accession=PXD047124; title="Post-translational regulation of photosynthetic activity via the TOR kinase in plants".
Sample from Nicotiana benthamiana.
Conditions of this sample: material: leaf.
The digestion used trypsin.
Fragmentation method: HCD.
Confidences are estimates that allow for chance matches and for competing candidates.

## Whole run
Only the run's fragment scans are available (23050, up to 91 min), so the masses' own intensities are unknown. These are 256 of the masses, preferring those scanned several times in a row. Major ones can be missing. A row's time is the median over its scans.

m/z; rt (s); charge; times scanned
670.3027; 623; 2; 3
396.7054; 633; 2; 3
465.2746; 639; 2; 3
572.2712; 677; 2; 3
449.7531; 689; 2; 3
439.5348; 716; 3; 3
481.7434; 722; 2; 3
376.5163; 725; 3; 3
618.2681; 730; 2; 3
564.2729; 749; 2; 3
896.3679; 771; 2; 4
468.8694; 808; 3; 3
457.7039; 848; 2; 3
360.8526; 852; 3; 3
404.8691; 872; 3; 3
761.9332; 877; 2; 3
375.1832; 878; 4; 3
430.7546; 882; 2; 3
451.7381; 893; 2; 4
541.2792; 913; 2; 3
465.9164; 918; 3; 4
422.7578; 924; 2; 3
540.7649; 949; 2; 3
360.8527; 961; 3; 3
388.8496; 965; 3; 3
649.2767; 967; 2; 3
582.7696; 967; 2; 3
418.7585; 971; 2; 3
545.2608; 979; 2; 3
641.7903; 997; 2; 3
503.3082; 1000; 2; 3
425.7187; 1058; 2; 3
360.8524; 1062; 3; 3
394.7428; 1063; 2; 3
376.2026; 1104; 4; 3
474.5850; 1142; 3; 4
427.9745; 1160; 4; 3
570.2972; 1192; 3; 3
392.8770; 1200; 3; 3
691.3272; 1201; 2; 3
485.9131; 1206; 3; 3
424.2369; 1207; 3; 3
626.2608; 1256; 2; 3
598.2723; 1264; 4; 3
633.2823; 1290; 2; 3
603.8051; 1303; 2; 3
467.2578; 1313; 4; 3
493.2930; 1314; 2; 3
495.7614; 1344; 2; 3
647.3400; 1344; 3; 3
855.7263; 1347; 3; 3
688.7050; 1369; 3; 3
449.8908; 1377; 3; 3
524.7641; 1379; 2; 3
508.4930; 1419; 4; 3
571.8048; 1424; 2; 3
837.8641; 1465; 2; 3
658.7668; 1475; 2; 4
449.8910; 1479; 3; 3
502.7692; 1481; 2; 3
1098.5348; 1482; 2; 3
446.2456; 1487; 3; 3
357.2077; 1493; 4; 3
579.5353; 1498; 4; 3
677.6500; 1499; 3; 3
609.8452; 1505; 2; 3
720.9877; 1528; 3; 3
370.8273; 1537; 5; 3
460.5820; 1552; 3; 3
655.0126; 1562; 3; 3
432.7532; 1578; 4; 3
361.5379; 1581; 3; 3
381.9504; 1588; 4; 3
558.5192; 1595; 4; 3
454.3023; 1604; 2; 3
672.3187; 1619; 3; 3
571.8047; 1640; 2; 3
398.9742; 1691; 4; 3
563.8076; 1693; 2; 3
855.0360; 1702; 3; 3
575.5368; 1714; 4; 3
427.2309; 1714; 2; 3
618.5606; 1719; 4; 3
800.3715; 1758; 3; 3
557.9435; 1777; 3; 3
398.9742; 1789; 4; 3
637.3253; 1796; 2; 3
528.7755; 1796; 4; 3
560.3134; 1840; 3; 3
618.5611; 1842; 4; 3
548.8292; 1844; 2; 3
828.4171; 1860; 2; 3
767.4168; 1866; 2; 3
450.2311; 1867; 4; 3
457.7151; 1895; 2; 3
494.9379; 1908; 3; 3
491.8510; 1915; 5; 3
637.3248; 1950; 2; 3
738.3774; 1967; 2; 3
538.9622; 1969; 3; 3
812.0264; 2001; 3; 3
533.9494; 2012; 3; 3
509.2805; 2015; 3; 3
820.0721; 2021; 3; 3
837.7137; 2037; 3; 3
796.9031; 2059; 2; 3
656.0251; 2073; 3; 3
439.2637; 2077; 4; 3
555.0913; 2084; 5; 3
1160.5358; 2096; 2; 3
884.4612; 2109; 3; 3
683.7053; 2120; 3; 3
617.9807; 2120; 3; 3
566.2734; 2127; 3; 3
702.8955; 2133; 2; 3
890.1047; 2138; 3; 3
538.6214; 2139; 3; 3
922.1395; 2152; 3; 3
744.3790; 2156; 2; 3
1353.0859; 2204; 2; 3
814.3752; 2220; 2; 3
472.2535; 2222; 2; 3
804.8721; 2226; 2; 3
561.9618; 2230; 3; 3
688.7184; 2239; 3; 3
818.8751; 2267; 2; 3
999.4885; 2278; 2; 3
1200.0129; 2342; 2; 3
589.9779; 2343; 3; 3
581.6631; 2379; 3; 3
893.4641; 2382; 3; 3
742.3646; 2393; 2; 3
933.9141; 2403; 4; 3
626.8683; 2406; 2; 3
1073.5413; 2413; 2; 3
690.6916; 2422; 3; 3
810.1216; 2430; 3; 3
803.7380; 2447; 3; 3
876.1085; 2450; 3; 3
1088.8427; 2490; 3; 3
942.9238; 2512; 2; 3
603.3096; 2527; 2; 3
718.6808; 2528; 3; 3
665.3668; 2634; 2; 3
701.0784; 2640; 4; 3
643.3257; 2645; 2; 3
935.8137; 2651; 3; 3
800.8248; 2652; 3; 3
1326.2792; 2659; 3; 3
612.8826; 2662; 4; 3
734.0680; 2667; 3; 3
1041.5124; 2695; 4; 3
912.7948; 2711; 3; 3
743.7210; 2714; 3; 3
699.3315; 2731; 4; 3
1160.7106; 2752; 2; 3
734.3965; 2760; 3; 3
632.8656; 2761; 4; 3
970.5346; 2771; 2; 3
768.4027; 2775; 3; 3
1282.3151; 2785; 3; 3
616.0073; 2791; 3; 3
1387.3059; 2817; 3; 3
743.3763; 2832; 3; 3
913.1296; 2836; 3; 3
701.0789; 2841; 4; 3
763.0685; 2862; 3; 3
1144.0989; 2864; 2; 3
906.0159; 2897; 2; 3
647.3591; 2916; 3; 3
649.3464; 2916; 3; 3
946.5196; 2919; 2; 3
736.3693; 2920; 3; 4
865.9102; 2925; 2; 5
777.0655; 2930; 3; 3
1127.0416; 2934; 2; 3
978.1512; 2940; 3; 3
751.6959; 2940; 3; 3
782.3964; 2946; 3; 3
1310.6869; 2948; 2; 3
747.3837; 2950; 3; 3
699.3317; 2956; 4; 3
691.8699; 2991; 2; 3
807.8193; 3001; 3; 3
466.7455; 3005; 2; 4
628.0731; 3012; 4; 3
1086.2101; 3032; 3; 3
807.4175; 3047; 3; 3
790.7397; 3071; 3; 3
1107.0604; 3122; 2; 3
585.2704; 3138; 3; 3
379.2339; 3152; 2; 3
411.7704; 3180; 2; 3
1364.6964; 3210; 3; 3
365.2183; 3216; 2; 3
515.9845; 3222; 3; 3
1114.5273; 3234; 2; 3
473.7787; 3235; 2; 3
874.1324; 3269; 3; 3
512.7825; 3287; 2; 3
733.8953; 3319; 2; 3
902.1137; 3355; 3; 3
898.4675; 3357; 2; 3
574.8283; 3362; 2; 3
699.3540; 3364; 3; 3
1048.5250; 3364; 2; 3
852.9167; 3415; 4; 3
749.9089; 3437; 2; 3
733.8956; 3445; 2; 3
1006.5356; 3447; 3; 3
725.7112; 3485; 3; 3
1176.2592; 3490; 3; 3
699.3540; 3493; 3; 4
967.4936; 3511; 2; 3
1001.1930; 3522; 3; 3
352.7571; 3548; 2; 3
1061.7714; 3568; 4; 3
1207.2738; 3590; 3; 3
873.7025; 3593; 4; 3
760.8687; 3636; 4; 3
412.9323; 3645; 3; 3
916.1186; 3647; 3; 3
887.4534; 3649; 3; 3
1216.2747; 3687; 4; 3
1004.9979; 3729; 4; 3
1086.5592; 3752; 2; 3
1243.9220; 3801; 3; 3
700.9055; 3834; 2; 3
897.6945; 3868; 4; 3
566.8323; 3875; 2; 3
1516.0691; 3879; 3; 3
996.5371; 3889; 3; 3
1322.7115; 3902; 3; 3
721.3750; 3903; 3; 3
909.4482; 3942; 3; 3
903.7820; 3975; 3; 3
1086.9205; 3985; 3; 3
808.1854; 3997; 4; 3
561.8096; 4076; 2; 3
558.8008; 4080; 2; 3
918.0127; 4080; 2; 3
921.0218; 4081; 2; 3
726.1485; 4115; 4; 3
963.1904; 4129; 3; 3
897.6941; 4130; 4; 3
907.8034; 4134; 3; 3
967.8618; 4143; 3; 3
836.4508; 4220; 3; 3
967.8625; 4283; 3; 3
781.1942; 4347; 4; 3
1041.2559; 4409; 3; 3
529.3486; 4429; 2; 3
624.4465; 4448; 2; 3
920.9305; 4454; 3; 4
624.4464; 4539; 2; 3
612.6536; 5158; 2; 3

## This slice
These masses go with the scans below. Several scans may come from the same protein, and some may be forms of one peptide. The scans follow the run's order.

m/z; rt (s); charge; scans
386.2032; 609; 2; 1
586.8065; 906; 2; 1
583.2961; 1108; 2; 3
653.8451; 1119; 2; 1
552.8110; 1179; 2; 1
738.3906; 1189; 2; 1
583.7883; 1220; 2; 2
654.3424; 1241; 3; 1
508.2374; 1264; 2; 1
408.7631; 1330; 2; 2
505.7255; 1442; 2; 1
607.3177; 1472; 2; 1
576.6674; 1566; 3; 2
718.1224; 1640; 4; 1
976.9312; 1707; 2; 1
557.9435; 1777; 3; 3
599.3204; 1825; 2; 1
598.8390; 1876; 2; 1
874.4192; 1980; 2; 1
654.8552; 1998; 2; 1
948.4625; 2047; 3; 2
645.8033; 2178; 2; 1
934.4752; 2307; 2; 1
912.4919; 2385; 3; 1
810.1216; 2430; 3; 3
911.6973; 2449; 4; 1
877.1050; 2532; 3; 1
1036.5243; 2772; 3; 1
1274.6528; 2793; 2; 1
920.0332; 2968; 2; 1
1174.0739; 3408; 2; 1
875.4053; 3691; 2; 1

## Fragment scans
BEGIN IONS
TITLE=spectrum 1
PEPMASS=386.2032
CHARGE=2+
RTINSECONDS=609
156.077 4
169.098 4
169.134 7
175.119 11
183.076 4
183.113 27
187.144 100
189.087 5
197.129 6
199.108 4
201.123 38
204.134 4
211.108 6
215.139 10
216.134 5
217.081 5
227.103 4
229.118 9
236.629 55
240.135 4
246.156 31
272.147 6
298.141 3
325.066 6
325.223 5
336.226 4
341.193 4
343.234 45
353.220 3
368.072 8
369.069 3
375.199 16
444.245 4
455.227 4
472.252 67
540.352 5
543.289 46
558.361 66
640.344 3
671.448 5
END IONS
Labelled peaks: y1 (175.12) | y2 (246.16) | y3 (375.20) | y4 (472.25) | y4²⁺ (236.63) | y5 (543.29) | y5²⁺ (272.15) | b2 (229.12) | y4-NH3 (455.23) | b2-H2O (211.11) | a2 (201.12) | AP internal (169.10) | PE-CO internal (199.11) | PE internal (227.10) | APE internal (298.14)
Proposed sequence: EVAPEAR
Probability: 99%
Source protein: Histone deacetylase complex subunit SAP18 (LOC107826252, A0A1S4D5K1, Nicotiana tabacum)

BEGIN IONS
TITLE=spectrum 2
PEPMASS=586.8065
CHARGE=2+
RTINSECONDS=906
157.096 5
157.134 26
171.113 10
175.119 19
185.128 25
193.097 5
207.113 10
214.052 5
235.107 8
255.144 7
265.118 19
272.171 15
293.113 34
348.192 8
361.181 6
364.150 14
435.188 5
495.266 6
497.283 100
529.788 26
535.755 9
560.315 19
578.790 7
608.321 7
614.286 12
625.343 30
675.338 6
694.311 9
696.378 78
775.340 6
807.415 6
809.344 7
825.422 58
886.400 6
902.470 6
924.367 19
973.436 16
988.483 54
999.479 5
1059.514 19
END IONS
Labelled peaks: y1 (175.12) | y2 (272.17) | y4 (497.28) | y5 (625.34) | y6 (696.38) | y7 (825.42) | y8 (988.48) | y9 (1059.51) | b2 (185.13) | b3 (348.19) | y2-NH3 (255.14) | y7-H2O (807.42) | a2 (157.13) | AY-CO internal (207.11) | AY internal (235.11) | YE-CO internal (265.12) | YE internal (293.11) | AYE internal (364.15) | AYEA internal (435.19)
Proposed sequence: LAYEAQPQPR
Probability: 75%

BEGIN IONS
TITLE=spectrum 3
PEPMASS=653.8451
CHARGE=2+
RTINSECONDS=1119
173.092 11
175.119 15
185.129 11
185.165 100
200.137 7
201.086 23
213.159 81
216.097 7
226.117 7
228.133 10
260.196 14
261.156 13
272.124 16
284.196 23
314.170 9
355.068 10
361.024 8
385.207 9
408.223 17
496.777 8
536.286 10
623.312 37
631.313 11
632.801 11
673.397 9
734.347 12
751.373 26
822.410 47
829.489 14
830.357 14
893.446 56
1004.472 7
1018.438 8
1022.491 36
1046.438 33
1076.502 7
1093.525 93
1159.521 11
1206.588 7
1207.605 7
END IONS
Labelled peaks: nothing assigned
Proposed sequence: no peptide assigned

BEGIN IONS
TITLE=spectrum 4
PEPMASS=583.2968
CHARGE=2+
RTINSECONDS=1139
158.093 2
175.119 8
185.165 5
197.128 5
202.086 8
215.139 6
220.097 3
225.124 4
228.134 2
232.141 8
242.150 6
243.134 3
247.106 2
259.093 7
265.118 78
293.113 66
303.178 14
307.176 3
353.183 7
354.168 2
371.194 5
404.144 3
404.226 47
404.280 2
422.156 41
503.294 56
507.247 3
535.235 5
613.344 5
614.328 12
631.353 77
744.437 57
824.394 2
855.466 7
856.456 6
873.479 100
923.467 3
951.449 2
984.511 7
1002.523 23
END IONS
Labelled peaks: y1 (175.12) | y2 (232.14) | y3 (303.18) | y4 (404.23) | y5 (503.29) | y6 (631.35) | y7 (744.44) | y8 (873.48) | y9 (1002.52) | b2 (293.11) | b3 (422.16) | b4 (535.24) | y1-NH3 (158.09) | y6-H2O (613.34) | y6-NH3 (614.33) | y6-H2O²⁺ (307.18) | y8-H2O (855.47) | y8-NH3 (856.46) | y9-H2O (984.51) | b3-H2O (404.14) | a2 (265.12) | a4 (507.25) | EL-CO internal (215.14) | EL-H2O internal (225.12) | QV internal (228.13) | LQ internal (242.15) | EL internal (243.13) | EE internal (259.09) | ELQ-H2O internal (353.18) | ELQ internal (371.19)
Proposed sequence: YEELQVTAGR
Probability: 99%
Source protein: Keratin, type II cytoskeletal 6A (KRT6A, P02538, Homo sapiens) (or a close relative), a common contaminant

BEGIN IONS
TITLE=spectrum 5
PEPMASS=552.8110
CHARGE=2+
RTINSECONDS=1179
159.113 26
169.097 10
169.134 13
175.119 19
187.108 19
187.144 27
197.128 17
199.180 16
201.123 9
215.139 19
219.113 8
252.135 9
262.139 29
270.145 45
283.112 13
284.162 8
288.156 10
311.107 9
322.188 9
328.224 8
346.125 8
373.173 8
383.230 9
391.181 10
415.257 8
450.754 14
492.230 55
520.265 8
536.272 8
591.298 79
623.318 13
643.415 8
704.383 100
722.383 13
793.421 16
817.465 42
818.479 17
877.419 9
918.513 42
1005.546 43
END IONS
Labelled peaks: y2 (262.14) | y3 (391.18) | y4 (492.23) | y5 (591.30) | y6 (704.38) | y7 (817.47) | y8 (918.51) | y9 (1005.55) | b2 (187.11) | b3 (288.16) | y3-H2O (373.17) | y8-H2O²⁺ (450.75) | b2-H2O (169.10) | b3-H2O (270.15) | b4-H2O (383.23) | a2 (159.11) | TL-CO internal (187.14) | TL-H2O internal (197.13) | VT internal (201.12) | TL internal (215.14) | TLI internal (328.22) | TED internal (346.13) | STLI internal (415.26)
Proposed sequence: VSTLIVTEDK
Probability: 99%
Source protein: Putative plasma membrane-associated cation-binding protein 1 (A0A286RNF4, Nicotiana benthamiana)

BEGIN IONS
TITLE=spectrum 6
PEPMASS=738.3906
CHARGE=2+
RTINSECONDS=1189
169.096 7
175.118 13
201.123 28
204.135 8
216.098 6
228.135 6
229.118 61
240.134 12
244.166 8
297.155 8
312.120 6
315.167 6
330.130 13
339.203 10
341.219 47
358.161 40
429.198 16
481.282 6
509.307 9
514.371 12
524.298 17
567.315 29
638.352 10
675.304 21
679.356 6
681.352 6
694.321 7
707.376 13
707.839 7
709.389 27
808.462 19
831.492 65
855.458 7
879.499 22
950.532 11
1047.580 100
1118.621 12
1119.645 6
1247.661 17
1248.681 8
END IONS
Labelled peaks: y2 (244.17) | y3 (341.22) | y5 (567.32) | y6 (638.35) | y7 (709.39) | y8 (808.46) | y9 (879.50) | y10 (950.53) | y11 (1047.58) | y11²⁺ (524.30) | y12 (1118.62) | y13 (1247.66) | b2 (229.12) | b3 (358.16) | b4 (429.20) | a2 (201.12) | AP internal (169.10) | APA internal (240.13) | EEA-H2O internal (312.12) | EEA internal (330.13) | PAAV internal (339.20)
Proposed sequence: VEEAPAAVAAPEPPK
Probability: 99%
Source protein: Putative plasma membrane-associated cation-binding protein 1 (A0A286RNF4, Nicotiana benthamiana)

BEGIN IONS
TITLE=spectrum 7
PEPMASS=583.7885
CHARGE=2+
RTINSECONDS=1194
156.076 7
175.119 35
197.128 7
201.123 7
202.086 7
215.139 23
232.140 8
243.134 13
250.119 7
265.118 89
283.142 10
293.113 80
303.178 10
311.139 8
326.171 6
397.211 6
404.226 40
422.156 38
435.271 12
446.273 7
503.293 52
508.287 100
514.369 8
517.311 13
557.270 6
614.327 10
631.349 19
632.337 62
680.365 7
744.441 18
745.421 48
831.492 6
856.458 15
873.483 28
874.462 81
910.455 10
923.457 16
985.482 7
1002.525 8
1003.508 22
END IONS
Compared with scan 4, this peptide measures about 0.98 Da heavier. The peaks in common include that scan's b2, b3, y1, y2, y3, y4 and y5. Moved by the same mass: scan 4's y6 to 632.34, y7 to 745.42, y8 to 874.46, y9 to 1003.51.
Labelled peaks: y1 (175.12) | y2 (232.14) | y3 (303.18) | y4 (404.23) | y5 (503.29) | y6 (632.34) | y7 (745.42) | y8 (874.46) | y9 (1003.51) | b2 (293.11) | b3 (422.16) | y6-H2O (614.33) | y8-H2O (856.46) | a2 (265.12) | VT internal (201.12) | EL-CO internal (215.14) | EL internal (243.13)
Proposed sequence: YEELQ(+0.98)VTAGR
Probability: 98%
Source protein: Keratin, type II cytoskeletal 6A (KRT6A, P02538, Homo sapiens) (or a close relative), a common contaminant

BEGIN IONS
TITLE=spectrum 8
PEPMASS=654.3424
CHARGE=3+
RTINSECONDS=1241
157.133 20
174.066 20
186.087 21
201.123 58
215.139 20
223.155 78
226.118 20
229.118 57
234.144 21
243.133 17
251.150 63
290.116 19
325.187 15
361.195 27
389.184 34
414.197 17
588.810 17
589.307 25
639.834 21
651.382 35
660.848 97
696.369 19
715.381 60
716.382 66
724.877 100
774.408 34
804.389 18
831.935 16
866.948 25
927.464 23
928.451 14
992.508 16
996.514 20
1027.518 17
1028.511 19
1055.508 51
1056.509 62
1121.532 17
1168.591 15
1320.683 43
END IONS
Labelled peaks: y2 (234.14) | y8 (996.51) | y11 (1320.68) | y11²⁺ (660.85) | y12²⁺ (696.37) | y13²⁺ (724.88) | y14²⁺ (774.41) | y16²⁺ (866.95) | b2 (229.12) | b4 (414.20) | a2 (201.12) | GAP internal (226.12) | PQV internal (325.19)
Proposed sequence: VEANVGAPQVNYRESISK
Probability: 90%
Source protein: a variant or close relative of Elongation factor G, chloroplastic (LOC104240659, A0A1U7XP58, Nicotiana sylvestris)

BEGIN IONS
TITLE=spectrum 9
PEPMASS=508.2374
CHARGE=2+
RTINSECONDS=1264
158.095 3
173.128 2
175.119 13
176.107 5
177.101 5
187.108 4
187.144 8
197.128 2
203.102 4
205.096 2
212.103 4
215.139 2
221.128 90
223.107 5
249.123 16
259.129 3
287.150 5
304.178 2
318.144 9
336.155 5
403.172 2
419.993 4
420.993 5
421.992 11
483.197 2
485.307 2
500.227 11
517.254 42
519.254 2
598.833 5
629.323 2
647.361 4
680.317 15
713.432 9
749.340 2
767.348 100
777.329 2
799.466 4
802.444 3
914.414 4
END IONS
Labelled peaks: y1 (175.12) | y4 (517.25) | y4²⁺ (259.13) | y5 (680.32) | y6 (767.35) | y7 (914.41) | b2 (249.12) | b3 (336.16) | y1-NH3 (158.10) | y3-NH3 (403.17) | y4-NH3 (500.23) | y6-H2O (749.34) | b3-H2O (318.14) | a2 (221.13) | PN internal (212.10)
Proposed sequence: TFSYPNMR
Probability: 99%
Source protein: Histone deacetylase complex subunit SAP18 (LOC107826252, A0A1S4D5K1, Nicotiana tabacum)

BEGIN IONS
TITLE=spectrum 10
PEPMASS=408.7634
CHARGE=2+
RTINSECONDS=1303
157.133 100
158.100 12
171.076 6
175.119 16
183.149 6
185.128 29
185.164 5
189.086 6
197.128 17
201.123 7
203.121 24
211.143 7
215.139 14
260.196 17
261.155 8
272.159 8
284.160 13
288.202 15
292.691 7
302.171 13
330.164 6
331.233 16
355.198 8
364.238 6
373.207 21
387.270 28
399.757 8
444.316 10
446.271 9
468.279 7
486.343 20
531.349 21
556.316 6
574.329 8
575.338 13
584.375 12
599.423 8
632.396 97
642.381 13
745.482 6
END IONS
Labelled peaks: y2 (260.20) | y3 (331.23) | y4 (444.32) | y5 (531.35) | y6 (632.40) | y7 (745.48) | b2 (185.13) | b4 (373.21) | y7-H2O²⁺ (364.24) | b4-H2O (355.20) | b5-H2O (468.28) | a2 (157.13) | p-H2O²⁺ (399.76) | TS-H2O internal (171.08) | TS internal (189.09) | LT-H2O internal (197.13) | SL internal (201.12) | LT internal (215.14) | SLA internal (272.16) | LTS-H2O internal (284.16) | LTS internal (302.17)
Proposed sequence: ALTSLALK
Probability: 99%
Source protein: Large ribosomal subunit protein bL12c (P36688, Nicotiana sylvestris) (or a close relative)

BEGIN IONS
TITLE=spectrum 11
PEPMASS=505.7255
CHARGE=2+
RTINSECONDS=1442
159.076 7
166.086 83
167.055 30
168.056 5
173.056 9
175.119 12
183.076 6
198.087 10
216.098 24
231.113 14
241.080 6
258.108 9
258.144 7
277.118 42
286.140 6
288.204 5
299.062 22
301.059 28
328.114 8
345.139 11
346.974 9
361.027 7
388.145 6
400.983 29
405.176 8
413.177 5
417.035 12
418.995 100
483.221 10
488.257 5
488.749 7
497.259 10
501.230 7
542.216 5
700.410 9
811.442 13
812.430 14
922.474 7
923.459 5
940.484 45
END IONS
Labelled peaks: y1 (166.09) | b2 (173.06) | b3 (286.14) | b6 (501.23) | y2-H2O (277.12) | y3-H2O (405.18) | b6-H2O (483.22) | a3 (258.14) | GSA-H2O internal (198.09) | GSA internal (216.10) | SQE internal (345.14)
Proposed sequence: GDIGSASQEF
Probability: 90%
Source protein: Histone H2A (LOC104227783, A0A1U7WUM8, Nicotiana sylvestris)

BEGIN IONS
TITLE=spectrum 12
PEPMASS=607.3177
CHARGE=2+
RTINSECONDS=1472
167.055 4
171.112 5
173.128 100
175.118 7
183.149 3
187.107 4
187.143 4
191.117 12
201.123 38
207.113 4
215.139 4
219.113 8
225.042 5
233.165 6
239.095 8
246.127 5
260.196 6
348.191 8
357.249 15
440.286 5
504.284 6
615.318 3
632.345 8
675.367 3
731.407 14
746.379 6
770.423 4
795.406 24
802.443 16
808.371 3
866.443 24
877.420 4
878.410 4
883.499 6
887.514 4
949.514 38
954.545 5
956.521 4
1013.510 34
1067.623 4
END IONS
Labelled peaks: y2 (260.20) | y3 (357.25) | y4 (504.28) | y5 (632.35) | y6 (795.41) | y7 (866.44) | y8 (1013.51) | b2 (201.12) | b3 (348.19) | y4-CH4SO (440.29) | y5-NH3 (615.32) | y6-CH4SO (731.41) | y7-CH4SO (802.44) | y8-CH4SO (949.51) | a2 (173.13) | FA-CO internal (191.12) | FA internal (219.11)
Proposed sequence: TVFAYQM(+15.99)PLK
Probability: 99%
Source protein: RNA-binding protein 39 (LOC104224912, A0A1U7W8I2, Nicotiana sylvestris)

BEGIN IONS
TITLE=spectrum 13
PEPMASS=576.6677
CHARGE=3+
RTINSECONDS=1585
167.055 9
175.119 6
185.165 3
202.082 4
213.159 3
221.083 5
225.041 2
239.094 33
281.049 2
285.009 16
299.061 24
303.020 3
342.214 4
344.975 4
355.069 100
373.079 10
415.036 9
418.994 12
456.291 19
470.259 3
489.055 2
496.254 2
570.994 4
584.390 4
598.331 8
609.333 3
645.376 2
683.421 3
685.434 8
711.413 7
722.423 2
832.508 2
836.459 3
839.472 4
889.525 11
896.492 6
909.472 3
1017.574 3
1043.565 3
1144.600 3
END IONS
Labelled peaks: y1 (175.12) | y4 (456.29) | y5 (584.39) | y6 (685.43) | y7 (832.51) | y8 (889.53) | y9 (1017.57) | b2 (213.16) | b5 (598.33) | b6 (711.41) | b7 (839.47) | b8 (896.49) | b9 (1043.57) | b10 (1144.60) | y3-NH3 (342.21) | a2 (185.17) | a6 (683.42) | p-NH3³⁺ (570.99)
Proposed sequence: VLRDNIQGFTKPAIR
Probability: 75%

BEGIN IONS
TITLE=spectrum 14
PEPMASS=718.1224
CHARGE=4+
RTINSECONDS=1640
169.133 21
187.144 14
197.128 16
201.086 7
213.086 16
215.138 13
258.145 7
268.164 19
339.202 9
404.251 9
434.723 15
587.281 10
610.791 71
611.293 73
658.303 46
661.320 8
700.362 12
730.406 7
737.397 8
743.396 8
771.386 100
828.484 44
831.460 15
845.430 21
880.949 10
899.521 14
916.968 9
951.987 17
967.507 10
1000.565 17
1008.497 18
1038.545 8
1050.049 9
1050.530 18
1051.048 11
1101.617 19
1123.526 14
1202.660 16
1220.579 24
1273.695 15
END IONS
Labelled peaks: y3 (404.25) | y7 (828.48) | y8 (899.52) | y9 (1000.57) | y10 (1101.62) | y11 (1202.66) | y12 (1273.70) | y14²⁺ (737.40) | y16²⁺ (845.43) | y17²⁺ (880.95) | y19²⁺ (951.99) | y21²⁺ (1050.05) | y21³⁺ (700.36) | b2 (258.15) | b6 (658.30) | b7 (771.39) | b8²⁺ (434.72) | b9 (967.51) | b10 (1038.55) | a7 (743.40) | PV-CO internal (169.13) | PV internal (197.13) | EA internal (201.09) | PVA internal (268.16) | PVAA internal (339.20)
Proposed sequence: KEEEAAIPVAAASEAEATTTAPVEVKEK
Probability: 99%
Source protein: Putative plasma membrane-associated cation-binding protein 1 (A0A286RNF4, Nicotiana benthamiana)
Likely interfering peptide: LTPDYDALDVANK, charge 2, m/z 717.86; its peaks: b2 (215.14) | y7 (730.41) | y9 (1008.50) | y10 (1123.53) | y11 (1220.58)

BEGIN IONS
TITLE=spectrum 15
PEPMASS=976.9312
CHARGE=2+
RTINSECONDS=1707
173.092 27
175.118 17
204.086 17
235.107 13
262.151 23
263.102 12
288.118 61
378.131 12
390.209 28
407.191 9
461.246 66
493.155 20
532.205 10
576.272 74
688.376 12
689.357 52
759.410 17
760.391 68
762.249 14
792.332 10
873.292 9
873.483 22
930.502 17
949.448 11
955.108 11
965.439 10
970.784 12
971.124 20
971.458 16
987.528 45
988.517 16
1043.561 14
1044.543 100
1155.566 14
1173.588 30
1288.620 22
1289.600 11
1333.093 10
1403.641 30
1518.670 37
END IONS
Labelled peaks: y1 (175.12) | y2 (262.15) | y3 (390.21) | y4 (461.25) | y5 (576.27) | y6 (689.36) | y7 (760.39) | y8 (873.48) | y9 (930.50) | y10 (987.53) | y11 (1044.54) | y12 (1173.59) | y13 (1288.62) | y14 (1403.64) | y15 (1518.67) | b2 (173.09) | b3 (288.12) | y12-H2O (1155.57) | b5-H2O (532.21) | b7-H2O (762.25) | DF-CO internal (235.11) | DF internal (263.10) | DFD internal (378.13) | DFDD internal (493.16)
Proposed sequence: TADFDDDEGGGLALN(+0.98)AQSR
Probability: 99%
Source protein: RNA-binding protein 39 (LOC104224912, A0A1U7W8I2, Nicotiana sylvestris)

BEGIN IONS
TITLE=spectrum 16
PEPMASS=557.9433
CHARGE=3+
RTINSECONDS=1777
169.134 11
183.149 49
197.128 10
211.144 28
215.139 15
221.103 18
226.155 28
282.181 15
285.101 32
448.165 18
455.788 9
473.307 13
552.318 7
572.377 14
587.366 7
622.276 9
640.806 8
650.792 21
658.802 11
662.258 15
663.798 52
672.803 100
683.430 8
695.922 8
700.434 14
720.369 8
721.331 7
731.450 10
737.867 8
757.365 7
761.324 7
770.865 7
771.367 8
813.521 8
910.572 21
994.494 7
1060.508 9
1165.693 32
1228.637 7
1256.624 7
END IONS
Labelled peaks: nothing assigned
Proposed sequence: not identified

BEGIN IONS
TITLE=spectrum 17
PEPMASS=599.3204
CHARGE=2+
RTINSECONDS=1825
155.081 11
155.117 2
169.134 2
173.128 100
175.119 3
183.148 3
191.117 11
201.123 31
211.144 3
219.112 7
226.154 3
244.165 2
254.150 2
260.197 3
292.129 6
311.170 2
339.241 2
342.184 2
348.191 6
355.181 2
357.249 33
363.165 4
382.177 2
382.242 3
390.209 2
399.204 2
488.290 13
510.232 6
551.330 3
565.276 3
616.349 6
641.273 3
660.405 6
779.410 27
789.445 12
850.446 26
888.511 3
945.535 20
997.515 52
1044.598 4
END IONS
Relative to scan 12, the neutral mass is about 15.99 Da lighter. Recurring here: scan 12's b2, b3, y2 and y3. Shifted by that mass: that scan's y4 to 488.29, y5 to 616.35, y6 to 779.41, y7 to 850.45, y8 to 997.52.
Labelled peaks: y2 (260.20) | y3 (357.25) | y4 (488.29) | y5 (616.35) | y6 (779.41) | y6²⁺ (390.21) | y7 (850.45) | y8 (997.52) | b2 (201.12) | b3 (348.19) | y3-H2O (339.24) | a2 (173.13) | PL-CO internal (183.15) | FA-CO internal (191.12) | PL internal (211.14) | FA internal (219.11) | YQ internal (292.13) | MPL internal (342.18) | AYQ internal (363.17) | FAY internal (382.18) | FAYQ internal (510.23)
Proposed sequence: TVFAYQMPLK
Probability: 99%
Source protein: RNA-binding protein 39 (LOC104224912, A0A1U7W8I2, Nicotiana sylvestris)
Likely interfering peptide: GPVGVEGLLTTR, charge 2, m/z 599.84; its peaks: b2 (155.08) | y1 (175.12) | b3 (254.15) | b4 (311.17) | y6 (660.41) | y7 (789.45) | y8 (888.51) | y9 (945.54) | y10 (1044.60)

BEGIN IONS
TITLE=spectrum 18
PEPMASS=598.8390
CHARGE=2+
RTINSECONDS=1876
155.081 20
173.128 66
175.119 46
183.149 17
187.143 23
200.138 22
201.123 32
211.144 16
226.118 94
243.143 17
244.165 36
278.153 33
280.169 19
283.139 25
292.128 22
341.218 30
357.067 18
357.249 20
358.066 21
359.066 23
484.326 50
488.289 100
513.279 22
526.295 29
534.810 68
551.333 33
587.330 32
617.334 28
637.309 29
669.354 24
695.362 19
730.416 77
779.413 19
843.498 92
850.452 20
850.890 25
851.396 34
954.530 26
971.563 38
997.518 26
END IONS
Labelled peaks: y2 (278.15) | y4 (488.29) | y5 (617.33) | y6 (730.42) | y7 (843.50) | y8 (971.56) | y9²⁺ (534.81) | b3 (226.12) | y8-NH3 (954.53) | y9-NH3²⁺ (526.30) | GP internal (155.08) | PI-CO internal (183.15) | PI internal (211.14) | GPQ internal (283.14)
Proposed sequence: AGPQLLEPIMK
Probability: 99%
Source protein: Elongation factor G, chloroplastic (LOC104240659, A0A1U7XP58, Nicotiana sylvestris)

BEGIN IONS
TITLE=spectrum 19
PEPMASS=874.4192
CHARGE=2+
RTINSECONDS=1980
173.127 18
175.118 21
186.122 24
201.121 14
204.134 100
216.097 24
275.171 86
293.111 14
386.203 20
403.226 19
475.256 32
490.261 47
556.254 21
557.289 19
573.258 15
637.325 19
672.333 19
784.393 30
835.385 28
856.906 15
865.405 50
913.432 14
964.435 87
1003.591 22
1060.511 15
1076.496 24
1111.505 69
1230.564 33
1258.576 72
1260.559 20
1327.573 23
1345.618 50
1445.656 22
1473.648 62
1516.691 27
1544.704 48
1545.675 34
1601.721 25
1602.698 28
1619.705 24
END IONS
Labelled peaks: y2 (204.13) | y3 (275.17) | y4 (403.23) | y5 (490.26) | y6 (637.33) | y7 (784.39) | y8 (913.43) | y9 (1076.50) | b5 (573.26) | b6 (672.33) | b7 (835.39) | b8 (964.44) | b9 (1111.51) | b9²⁺ (556.25) | b10 (1258.58) | b11 (1345.62) | b12 (1473.65) | b13 (1544.70) | b14 (1601.72) | y2-H2O (186.12) | y4-NH3 (386.20) | b11-H2O (1327.57) | p-H2O²⁺ (865.41) | SQ internal (216.10) | YE internal (293.11)
Proposed sequence: ATERDVYEFFSQAGK
Probability: 99%
Source protein: RNA-binding protein 39 (LOC104224912, A0A1U7W8I2, Nicotiana sylvestris)

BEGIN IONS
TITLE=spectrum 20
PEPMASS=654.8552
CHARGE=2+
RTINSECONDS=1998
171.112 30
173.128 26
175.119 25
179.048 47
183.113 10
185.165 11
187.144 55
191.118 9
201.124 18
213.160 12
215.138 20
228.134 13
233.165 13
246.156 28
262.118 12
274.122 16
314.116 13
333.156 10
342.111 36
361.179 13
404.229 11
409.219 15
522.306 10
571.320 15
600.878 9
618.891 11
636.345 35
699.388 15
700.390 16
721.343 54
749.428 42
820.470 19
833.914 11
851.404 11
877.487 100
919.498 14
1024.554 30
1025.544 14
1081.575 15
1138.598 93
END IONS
Labelled peaks: y1 (175.12) | y2 (246.16) | y3 (409.22) | y4 (522.31) | y5 (636.35) | y6 (749.43) | y7 (820.47) | y8 (877.49) | y9 (1024.55) | y10 (1081.58) | y11 (1138.60) | b2 (171.11) | b3 (228.13) | GGF internal (262.12) | GFGA internal (333.16)
Proposed sequence: AVGGFGALNIYAR
Probability: 99%
Source protein: L-ascorbate oxidase homolog (LOC104226777, A0A1U7WAX9, Nicotiana sylvestris)

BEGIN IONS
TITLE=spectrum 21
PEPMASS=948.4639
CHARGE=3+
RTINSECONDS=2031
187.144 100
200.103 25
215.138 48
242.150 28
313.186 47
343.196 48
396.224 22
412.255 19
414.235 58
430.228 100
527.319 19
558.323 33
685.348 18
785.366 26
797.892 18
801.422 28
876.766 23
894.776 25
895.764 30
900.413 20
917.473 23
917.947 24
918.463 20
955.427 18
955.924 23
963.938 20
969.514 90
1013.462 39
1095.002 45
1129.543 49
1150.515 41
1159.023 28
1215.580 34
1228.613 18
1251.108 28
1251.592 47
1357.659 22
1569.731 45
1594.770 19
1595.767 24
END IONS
Labelled peaks: y4 (430.23) | y5 (558.32) | y7 (801.42) | y9 (969.51) | y10 (1129.54) | y11 (1228.61) | y12 (1357.66) | y14 (1569.73) | y14²⁺ (785.37) | y17²⁺ (963.94) | y18²⁺ (1013.46) | y19²⁺ (1095.00) | y20²⁺ (1159.02) | y21²⁺ (1215.58) | y22²⁺ (1251.11) | b2 (215.14) | b3 (343.20) | b4 (414.24) | b5 (527.32) | y17-NH3²⁺ (955.43) | y20-NH3²⁺ (1150.52) | b4-H2O (396.22) | a2 (187.14) | QA internal (200.10) | LQ internal (242.15) | LQA internal (313.19) | y17-NH3²⁺ iso1 (955.92)
Proposed sequence: TLQALQYVQDNPDEVC(+57.02)PAGWKPGEK
Probability: 99%
Source protein: thioredoxin-dependent peroxiredoxin (LOC104217636, A0A1U7VIR8, Nicotiana sylvestris)

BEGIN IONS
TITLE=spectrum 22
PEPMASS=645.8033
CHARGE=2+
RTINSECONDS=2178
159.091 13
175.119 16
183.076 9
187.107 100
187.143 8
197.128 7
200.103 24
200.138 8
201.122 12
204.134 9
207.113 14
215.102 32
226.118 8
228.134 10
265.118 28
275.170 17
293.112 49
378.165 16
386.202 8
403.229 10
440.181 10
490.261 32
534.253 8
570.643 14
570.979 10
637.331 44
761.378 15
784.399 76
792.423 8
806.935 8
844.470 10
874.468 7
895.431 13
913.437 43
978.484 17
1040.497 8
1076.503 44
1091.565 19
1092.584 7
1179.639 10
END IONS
Compared with scan 19, this peptide measures about 457.23 Da lighter. Recurring here: that scan's y2, y3, y4, y5, y6, y7, y8 and y9. Moved by the same mass: that scan's b6 to 215.10 (b2 here).
Labelled peaks: y2 (204.13) | y3 (275.17) | y4 (403.23) | y5 (490.26) | y6 (637.33) | y7 (784.40) | y8 (913.44) | y9 (1076.50) | b2 (215.10) | b3 (378.17) | y4-NH3 (386.20) | y8-H2O (895.43) | a2 (187.11) | QA internal (200.10) | YE-CO internal (265.12) | YE internal (293.11) | YEF internal (440.18)
Proposed sequence: DVYEFFSQAGK
Probability: 99%
Source protein: RNA-binding protein 39 (LOC104224912, A0A1U7W8I2, Nicotiana sylvestris)

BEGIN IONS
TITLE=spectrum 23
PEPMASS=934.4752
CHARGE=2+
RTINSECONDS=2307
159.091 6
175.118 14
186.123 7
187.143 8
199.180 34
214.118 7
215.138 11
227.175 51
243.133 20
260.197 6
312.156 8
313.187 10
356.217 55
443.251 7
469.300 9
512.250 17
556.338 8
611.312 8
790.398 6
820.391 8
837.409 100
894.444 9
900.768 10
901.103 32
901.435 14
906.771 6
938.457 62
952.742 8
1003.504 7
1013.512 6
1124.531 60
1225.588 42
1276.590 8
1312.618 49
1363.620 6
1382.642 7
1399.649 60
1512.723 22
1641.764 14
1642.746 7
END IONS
Labelled peaks: y1 (175.12) | y4 (512.25) | y5 (611.31) | y7 (837.41) | y8 (938.46) | y9 (1124.53) | y10 (1225.59) | y11 (1312.62) | y12 (1399.65) | y13 (1512.72) | y14 (1641.76) | b2 (227.18) | b3 (356.22) | b4 (469.30) | b5 (556.34) | y7-NH3 (820.39) | a2 (199.18) | LE-CO internal (215.14) | LE internal (243.13) | LELS internal (443.25) | imm W (159.09)
Proposed sequence: LLELSSTWTPEVSSYR
Probability: 99%
Source protein: Coilin isoform X1 (LOC104236869, A0A1U7XEA1, Nicotiana sylvestris)

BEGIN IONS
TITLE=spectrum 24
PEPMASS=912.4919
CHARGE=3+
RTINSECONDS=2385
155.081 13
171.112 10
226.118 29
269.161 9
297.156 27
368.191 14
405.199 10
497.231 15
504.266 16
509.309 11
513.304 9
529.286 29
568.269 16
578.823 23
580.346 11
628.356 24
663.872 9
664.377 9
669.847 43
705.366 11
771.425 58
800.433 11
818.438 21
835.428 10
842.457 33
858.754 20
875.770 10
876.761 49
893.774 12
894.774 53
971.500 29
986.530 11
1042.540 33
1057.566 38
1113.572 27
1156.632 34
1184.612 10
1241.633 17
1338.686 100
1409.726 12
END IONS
Labelled peaks: y3 (405.20) | y4 (504.27) | y7 (771.43) | y8 (842.46) | y9 (971.50) | y10 (1042.54) | y11 (1113.57) | y12 (1184.61) | y13 (1241.63) | y14 (1338.69) | y14²⁺ (669.85) | y15 (1409.73) | y15²⁺ (705.37) | b2 (171.11) | b6 (513.30) | b9 (818.44) | b11 (986.53) | b12 (1057.57) | b13 (1156.63) | b9-H2O (800.43) | PG internal (155.08) | APG internal (226.12) | AAPG internal (297.16) | PGAAA internal (368.19) | PGAAAE internal (497.23) | PAAVVA internal (509.31)
Proposed sequence: LGVTAASFAPAAVVAAPGAAAEAPAVVEEK
Probability: 99%
Source protein: Large ribosomal subunit protein bL12c (P36688, Nicotiana sylvestris)

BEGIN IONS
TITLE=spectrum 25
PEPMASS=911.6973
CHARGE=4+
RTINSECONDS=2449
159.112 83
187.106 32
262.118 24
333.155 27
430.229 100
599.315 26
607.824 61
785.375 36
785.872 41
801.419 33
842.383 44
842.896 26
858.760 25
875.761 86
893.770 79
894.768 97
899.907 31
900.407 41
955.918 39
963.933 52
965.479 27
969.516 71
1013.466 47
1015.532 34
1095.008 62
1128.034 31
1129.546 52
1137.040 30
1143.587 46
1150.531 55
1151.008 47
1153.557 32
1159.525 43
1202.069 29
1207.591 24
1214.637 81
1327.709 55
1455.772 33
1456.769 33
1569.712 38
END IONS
Compared with scan 21, this peptide measures about 800.39 Da heavier. The peaks in common include that scan's y4, y9, y10, y14, y14²⁺, y17²⁺, y18²⁺ and y19²⁺. Shifted by that mass: scan 21's b2 to 1015.53 (b9 here), b3 to 1143.59 (b10 here), b4 to 1214.64 (b11 here), b5 to 1327.71 (b12 here).
Labelled peaks: y4 (430.23) | y9 (969.52) | y10 (1129.55) | y14 (1569.71) | y14²⁺ (785.38) | y15²⁺ (842.38) | y16²⁺ (899.91) | y17²⁺ (963.93) | y18²⁺ (1013.47) | y19²⁺ (1095.01) | b2 (187.11) | b7 (801.42) | b9 (1015.53) | b10 (1143.59) | b11 (1214.64) | b11²⁺ (607.82) | b12 (1327.71) | b13 (1455.77) | y20-NH3²⁺ (1150.53) | b11-NH3²⁺ (599.32) | a2 (159.11) | y14²⁺ iso1 (785.87) | y16²⁺ iso1 (900.41) | b13 iso1 (1456.77)
Proposed sequence: SVDETLRTLQALQYVQDNPDEVC(+57.02)PAGWKPGEK
Probability: 90%
Source protein: thioredoxin-dependent peroxiredoxin (LOC104217636, A0A1U7VIR8, Nicotiana sylvestris)

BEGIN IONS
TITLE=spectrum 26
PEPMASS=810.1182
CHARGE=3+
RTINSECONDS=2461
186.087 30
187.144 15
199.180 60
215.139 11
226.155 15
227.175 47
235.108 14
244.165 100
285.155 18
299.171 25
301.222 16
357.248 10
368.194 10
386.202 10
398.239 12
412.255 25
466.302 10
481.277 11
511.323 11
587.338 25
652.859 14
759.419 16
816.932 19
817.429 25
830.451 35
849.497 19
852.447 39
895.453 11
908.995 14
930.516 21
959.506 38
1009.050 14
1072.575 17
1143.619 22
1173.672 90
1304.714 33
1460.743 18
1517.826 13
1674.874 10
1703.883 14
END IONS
Labelled peaks: y2 (244.17) | y3 (357.25) | y7 (849.50) | y10 (1173.67) | y10²⁺ (587.34) | y11 (1304.71) | y11²⁺ (652.86) | y14 (1517.83) | y14²⁺ (759.42) | y15²⁺ (816.93) | y16 (1703.88) | y16²⁺ (852.45) | y17²⁺ (909.00) | y18²⁺ (959.51) | y19²⁺ (1009.05) | b2 (227.18) | b4 (412.26) | b5 (511.32) | y2-H2O (226.16) | a2 (199.18) | GQ internal (186.09) | TI-CO internal (187.14) | TI internal (215.14) | GQV internal (285.16) | LGQ internal (299.17) | GQVT internal (386.20) | LGQV internal (398.24) | y15²⁺ iso1 (817.43)
Proposed sequence: LLGQVTIAN(+0.98)GGVMPNIHQNLLPK
Probability: 50%
Not ruled out: ILGQVTIAN(+0.98)GGVMPNIHQNLLPK, probability 50%
These differ only by I and L, which have the same mass.
Source protein: Histone H2A (LOC104227783, A0A1U7WUM8, Nicotiana sylvestris)

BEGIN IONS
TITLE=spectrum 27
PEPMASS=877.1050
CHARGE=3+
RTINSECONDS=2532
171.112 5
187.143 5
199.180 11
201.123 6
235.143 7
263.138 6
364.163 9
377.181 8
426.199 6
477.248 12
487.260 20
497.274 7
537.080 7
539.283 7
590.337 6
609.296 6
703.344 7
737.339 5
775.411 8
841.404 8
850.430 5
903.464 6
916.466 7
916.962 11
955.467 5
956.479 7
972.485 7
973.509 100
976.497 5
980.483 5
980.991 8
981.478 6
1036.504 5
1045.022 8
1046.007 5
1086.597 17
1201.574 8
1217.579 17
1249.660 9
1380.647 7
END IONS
Labelled peaks: y3 (364.16) | y4 (477.25) | y5 (590.34) | y7 (775.41) | y9 (973.51) | y9²⁺ (487.26) | y10 (1086.60) | y11 (1249.66) | b2 (263.14) | b3 (377.18) | b6 (703.34) | b8 (903.46) | b11 (1217.58) | b12 (1380.65) | y17-NH3²⁺ (955.47) | b9-H2O (956.48) | a2 (235.14) | SL internal (201.12) | PTNAL internal (497.27)
Proposed sequence: VYNPTQSLANEYYIPTNALLC(+57.02)GK
Probability: 99%
Source protein: L-ascorbate oxidase homolog (LOC104226777, A0A1U7WAX9, Nicotiana sylvestris)

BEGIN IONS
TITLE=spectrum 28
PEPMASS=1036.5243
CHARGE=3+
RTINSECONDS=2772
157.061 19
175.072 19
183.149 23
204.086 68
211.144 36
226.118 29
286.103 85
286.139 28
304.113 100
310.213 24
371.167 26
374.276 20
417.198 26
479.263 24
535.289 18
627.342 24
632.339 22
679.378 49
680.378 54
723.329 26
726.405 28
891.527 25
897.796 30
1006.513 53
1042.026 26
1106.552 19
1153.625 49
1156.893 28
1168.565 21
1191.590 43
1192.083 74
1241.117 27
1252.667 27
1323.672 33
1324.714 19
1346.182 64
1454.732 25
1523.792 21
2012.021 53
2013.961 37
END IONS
Labelled peaks: y3 (374.28) | y7 (891.53) | y9 (1153.63) | y13 (1523.79) | y17 (2012.02) | y17²⁺ (1006.51) | y18²⁺ (1042.03) | y21²⁺ (1191.59) | y22²⁺ (1241.12) | y24²⁺ (1346.18) | b2 (175.07) | b3 (304.11) | b4 (417.20) | b6 (627.34) | b7 (726.41) | b2-H2O (157.06) | b3-H2O (286.10) | LP-CO internal (183.15) | LP internal (211.14) | PLV internal (310.21) | GNQA internal (371.17) | y21²⁺ iso1 (1192.08)
Proposed sequence: SSELPLVGNQAPDFEAEAVFDQEFIKVK
Probability: 90%
Source protein: thioredoxin-dependent peroxiredoxin (LOC104217636, A0A1U7VIR8, Nicotiana sylvestris)

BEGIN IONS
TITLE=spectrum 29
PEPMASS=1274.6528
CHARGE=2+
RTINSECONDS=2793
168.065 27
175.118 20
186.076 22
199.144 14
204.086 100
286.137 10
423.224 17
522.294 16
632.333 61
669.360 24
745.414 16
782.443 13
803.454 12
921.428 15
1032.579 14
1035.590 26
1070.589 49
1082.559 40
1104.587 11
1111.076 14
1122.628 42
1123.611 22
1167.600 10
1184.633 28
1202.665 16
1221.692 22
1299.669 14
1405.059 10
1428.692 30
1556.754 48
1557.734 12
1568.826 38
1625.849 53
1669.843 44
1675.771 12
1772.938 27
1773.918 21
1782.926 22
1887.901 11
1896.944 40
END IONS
Labelled peaks: y3 (423.22) | y4 (522.29) | y5 (669.36) | y6 (782.44) | y9 (1035.59) | y10 (1122.63) | y11 (1221.69) | y14 (1568.83) | y15 (1625.85) | y16 (1772.94) | b2 (199.14) | b9 (921.43)
Proposed sequence: VVSEASSNFGPSYVSGPVLFVFEK via the M+2 peak
Probability: 90%
Source protein: Putative plasma membrane-associated cation-binding protein 1 (A0A286RNF4, Nicotiana benthamiana)

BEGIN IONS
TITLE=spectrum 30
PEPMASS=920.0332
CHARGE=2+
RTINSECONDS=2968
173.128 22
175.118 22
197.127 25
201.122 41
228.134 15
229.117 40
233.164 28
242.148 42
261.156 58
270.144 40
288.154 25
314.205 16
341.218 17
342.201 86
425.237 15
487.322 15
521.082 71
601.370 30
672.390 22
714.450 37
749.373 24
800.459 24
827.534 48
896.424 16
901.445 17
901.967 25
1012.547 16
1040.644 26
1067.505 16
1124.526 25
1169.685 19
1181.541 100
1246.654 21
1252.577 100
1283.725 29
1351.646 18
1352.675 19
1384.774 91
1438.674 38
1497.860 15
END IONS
Labelled peaks: y2 (261.16) | y4 (487.32) | y5 (601.37) | y6 (714.45) | y7 (827.53) | y9 (1040.64) | y10 (1169.69) | y11 (1283.73) | y12 (1384.77) | y13 (1497.86) | b2 (229.12) | b3 (342.20) | a2 (201.12) | a3 (314.21) | LN internal (228.13) | ILN internal (341.22)
Proposed sequence: LDLITNENVILNLINK
Probability: 99%
Source protein: L-ascorbate oxidase homolog (LOC104226777, A0A1U7WAX9, Nicotiana sylvestris)
Likely interfering peptide: SISISVAGGGGGFGAAGGFGGR, charge 2, m/z 919.96; its peaks: y1 (175.12) | b3 (288.15) | y13 (1067.51) | y14 (1124.53) | y15 (1181.54) | y16 (1252.58) | y17 (1351.65) | y18 (1438.67)

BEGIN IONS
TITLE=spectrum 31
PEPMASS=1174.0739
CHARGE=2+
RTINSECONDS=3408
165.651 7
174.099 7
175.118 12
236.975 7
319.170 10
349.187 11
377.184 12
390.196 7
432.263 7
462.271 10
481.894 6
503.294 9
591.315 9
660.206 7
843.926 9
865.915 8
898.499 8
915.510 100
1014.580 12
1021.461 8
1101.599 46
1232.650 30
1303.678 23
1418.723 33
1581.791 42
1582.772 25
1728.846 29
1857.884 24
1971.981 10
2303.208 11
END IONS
Labelled peaks: y1 (175.12) | y3 (319.17) | y4 (432.26) | y5 (503.29) | y9 (915.51) | y10 (1014.58) | y11 (1101.60) | y12 (1232.65) | y13 (1303.68) | y14 (1418.72) | y15 (1581.79) | y16 (1728.85) | y17 (1857.88) | b4 (377.18) | y9-NH3 (898.50) | a4 (349.19)
Proposed sequence: GVGYIEFYDAMSVPMAIALSGR
Probability: 99%
Source protein: RNA-binding protein 39 (LOC104224912, A0A1U7W8I2, Nicotiana sylvestris)

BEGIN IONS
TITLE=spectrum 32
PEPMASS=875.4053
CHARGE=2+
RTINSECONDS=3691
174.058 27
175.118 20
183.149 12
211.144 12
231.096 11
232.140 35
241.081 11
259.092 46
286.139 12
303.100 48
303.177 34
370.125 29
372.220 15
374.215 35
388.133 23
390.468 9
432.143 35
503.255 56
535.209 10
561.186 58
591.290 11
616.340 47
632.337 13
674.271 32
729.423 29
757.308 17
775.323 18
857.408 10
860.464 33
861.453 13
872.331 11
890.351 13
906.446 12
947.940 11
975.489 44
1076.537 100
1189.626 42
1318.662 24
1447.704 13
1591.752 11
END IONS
Labelled peaks: y1 (175.12) | y2 (232.14) | y3 (303.18) | y4 (374.22) | y5 (503.26) | y6 (616.34) | y7 (729.42) | y8 (860.46) | y9 (975.49) | y10 (1076.54) | y11 (1189.63) | y12 (1318.66) | y13 (1447.70) | b1 (174.06) | b2 (303.10) | b3 (432.14) | b4 (561.19) | b5 (674.27) | b6 (775.32) | b7 (890.35) | b6-H2O (757.31) | b7-H2O (872.33) | EE-CO internal (231.10) | EE-H2O internal (241.08) | EE internal (259.09) | EEE-H2O internal (370.13) | EEE internal (388.13)
Proposed sequence: (+42.01)-MEEELTDMLLEAAGR
Probability: 99%
Source protein: LOW QUALITY PROTEIN: pre-mRNA-splicing factor CWC22 homolog (LOC104216742, A0A1U7VFM6, Nicotiana sylvestris)

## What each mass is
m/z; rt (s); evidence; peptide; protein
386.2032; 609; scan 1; EVAPEAR; Histone deacetylase complex subunit SAP18 (A0A1S4D5K1)
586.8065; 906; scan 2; LAYEAQPQPR (uncertain); -
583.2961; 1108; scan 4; YEELQVTAGR; KRT6A of Homo sapiens (or a close relative), a contaminant
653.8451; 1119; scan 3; unknown; -
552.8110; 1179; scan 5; VSTLIVTEDK; Putative plasma membrane-associated cation-binding protein 1 (A0A286RNF4)
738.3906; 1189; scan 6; VEEAPAAVAAPEPPK; Putative plasma membrane-associated cation-binding protein 1 (A0A286RNF4)
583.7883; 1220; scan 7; YEELQ(+0.98)VTAGR; KRT6A of Homo sapiens (or a close relative), a contaminant
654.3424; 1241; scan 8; VEANVGAPQVNYRESISK; a variant or close relative of Elongation factor G, chloroplastic (A0A1U7XP58)
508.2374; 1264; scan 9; TFSYPNMR; Histone deacetylase complex subunit SAP18 (A0A1S4D5K1)
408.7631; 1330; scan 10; ALTSLALK; Large ribosomal subunit protein bL12c (P36688) (or a close relative)
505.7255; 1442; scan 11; GDIGSASQEF; Histone H2A (A0A1U7WUM8)
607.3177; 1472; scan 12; TVFAYQM(+15.99)PLK; RNA-binding protein 39 (A0A1U7W8I2)
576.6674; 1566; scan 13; VLRDNIQGFTKPAIR (uncertain); -
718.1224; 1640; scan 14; KEEEAAIPVAAASEAEATTTAPVEVKEK; Putative plasma membrane-associated cation-binding protein 1 (A0A286RNF4)
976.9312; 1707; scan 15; TADFDDDEGGGLALN(+0.98)AQSR; RNA-binding protein 39 (A0A1U7W8I2)
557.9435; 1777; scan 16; unknown; -
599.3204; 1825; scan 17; TVFAYQMPLK; RNA-binding protein 39 (A0A1U7W8I2)
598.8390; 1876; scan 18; AGPQLLEPIMK; Elongation factor G, chloroplastic (A0A1U7XP58)
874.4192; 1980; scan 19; ATERDVYEFFSQAGK; RNA-binding protein 39 (A0A1U7W8I2)
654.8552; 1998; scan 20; AVGGFGALNIYAR; L-ascorbate oxidase homolog (A0A1U7WAX9)
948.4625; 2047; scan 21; TLQALQYVQDNPDEVC(+57.02)PAGWKPGEK; thioredoxin-dependent peroxiredoxin (A0A1U7VIR8)
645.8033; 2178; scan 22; DVYEFFSQAGK; RNA-binding protein 39 (A0A1U7W8I2)
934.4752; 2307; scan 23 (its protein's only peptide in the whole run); LLELSSTWTPEVSSYR; Coilin isoform X1 (A0A1U7XEA1) (rests on one peptide)
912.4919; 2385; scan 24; LGVTAASFAPAAVVAAPGAAAEAPAVVEEK; Large ribosomal subunit protein bL12c (P36688)
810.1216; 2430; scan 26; LLGQVTIAN(+0.98)GGVMPNIHQNLLPK (I or L uncertain); Histone H2A (A0A1U7WUM8)
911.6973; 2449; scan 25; SVDETLRTLQALQYVQDNPDEVC(+57.02)PAGWKPGEK; thioredoxin-dependent peroxiredoxin (A0A1U7VIR8)
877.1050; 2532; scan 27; VYNPTQSLANEYYIPTNALLC(+57.02)GK; L-ascorbate oxidase homolog (A0A1U7WAX9)
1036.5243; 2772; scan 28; SSELPLVGNQAPDFEAEAVFDQEFIKVK; thioredoxin-dependent peroxiredoxin (A0A1U7VIR8)
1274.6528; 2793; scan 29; VVSEASSNFGPSYVSGPVLFVFEK via the M+2 peak; Putative plasma membrane-associated cation-binding protein 1 (A0A286RNF4)
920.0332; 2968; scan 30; LDLITNENVILNLINK; L-ascorbate oxidase homolog (A0A1U7WAX9)
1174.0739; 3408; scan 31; GVGYIEFYDAMSVPMAIALSGR; RNA-binding protein 39 (A0A1U7W8I2)
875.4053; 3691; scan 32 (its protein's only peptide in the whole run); (+42.01)-MEEELTDMLLEAAGR; LOW QUALITY PROTEIN: pre-mRNA-splicing factor CWC22 homolog (A0A1U7VFM6) (rests on one peptide)

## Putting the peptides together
- Scans 1 and 9: 2 peptides of Histone deacetylase complex subunit SAP18 (LOC107826252, A0A1S4D5K1, Nicotiana tabacum). These scans cover residues 89-95 and 122-129 of its 156 residues.
- Scans 5, 6, 14 and 29: 4 peptides of Putative plasma membrane-associated cation-binding protein 1 (A0A286RNF4, Nicotiana benthamiana). These scans cover residues 102-163 and 221-235 of its 238 residues.
- Scans 8 and 18: 2 peptides of Elongation factor G, chloroplastic (LOC104240659, A0A1U7XP58, Nicotiana sylvestris) or of its close relatives.
- Scans 10 and 24: 2 peptides of Large ribosomal subunit protein bL12c (P36688, Nicotiana sylvestris). These scans cover residues 87-116 and 140-147 of its 186 residues. 1 of the peptides could also come from a close relative.
- Scans 11 and 26: 2 peptides of Histone H2A (LOC104227783, A0A1U7WUM8, Nicotiana sylvestris). These scans cover residues 106-128 and 135-144 of its 144 residues.
- Scans 12, 15, 17, 19, 22 and 31: 5 peptides of RNA-binding protein 39 (LOC104224912, A0A1U7W8I2, Nicotiana sylvestris). These scans cover residues 215-239, 256-277 and 405-423 of its 582 residues.
- Scans 20, 27 and 30: 3 peptides of L-ascorbate oxidase homolog (LOC104226777, A0A1U7WAX9, Nicotiana sylvestris). These scans cover residues 61-76, 136-148 and 510-532 of its 538 residues.
- Scans 21, 25 and 28: 3 peptides of thioredoxin-dependent peroxiredoxin (LOC104217636, A0A1U7VIR8, Nicotiana sylvestris). These scans cover residues 73-100 and 223-254 of its 270 residues.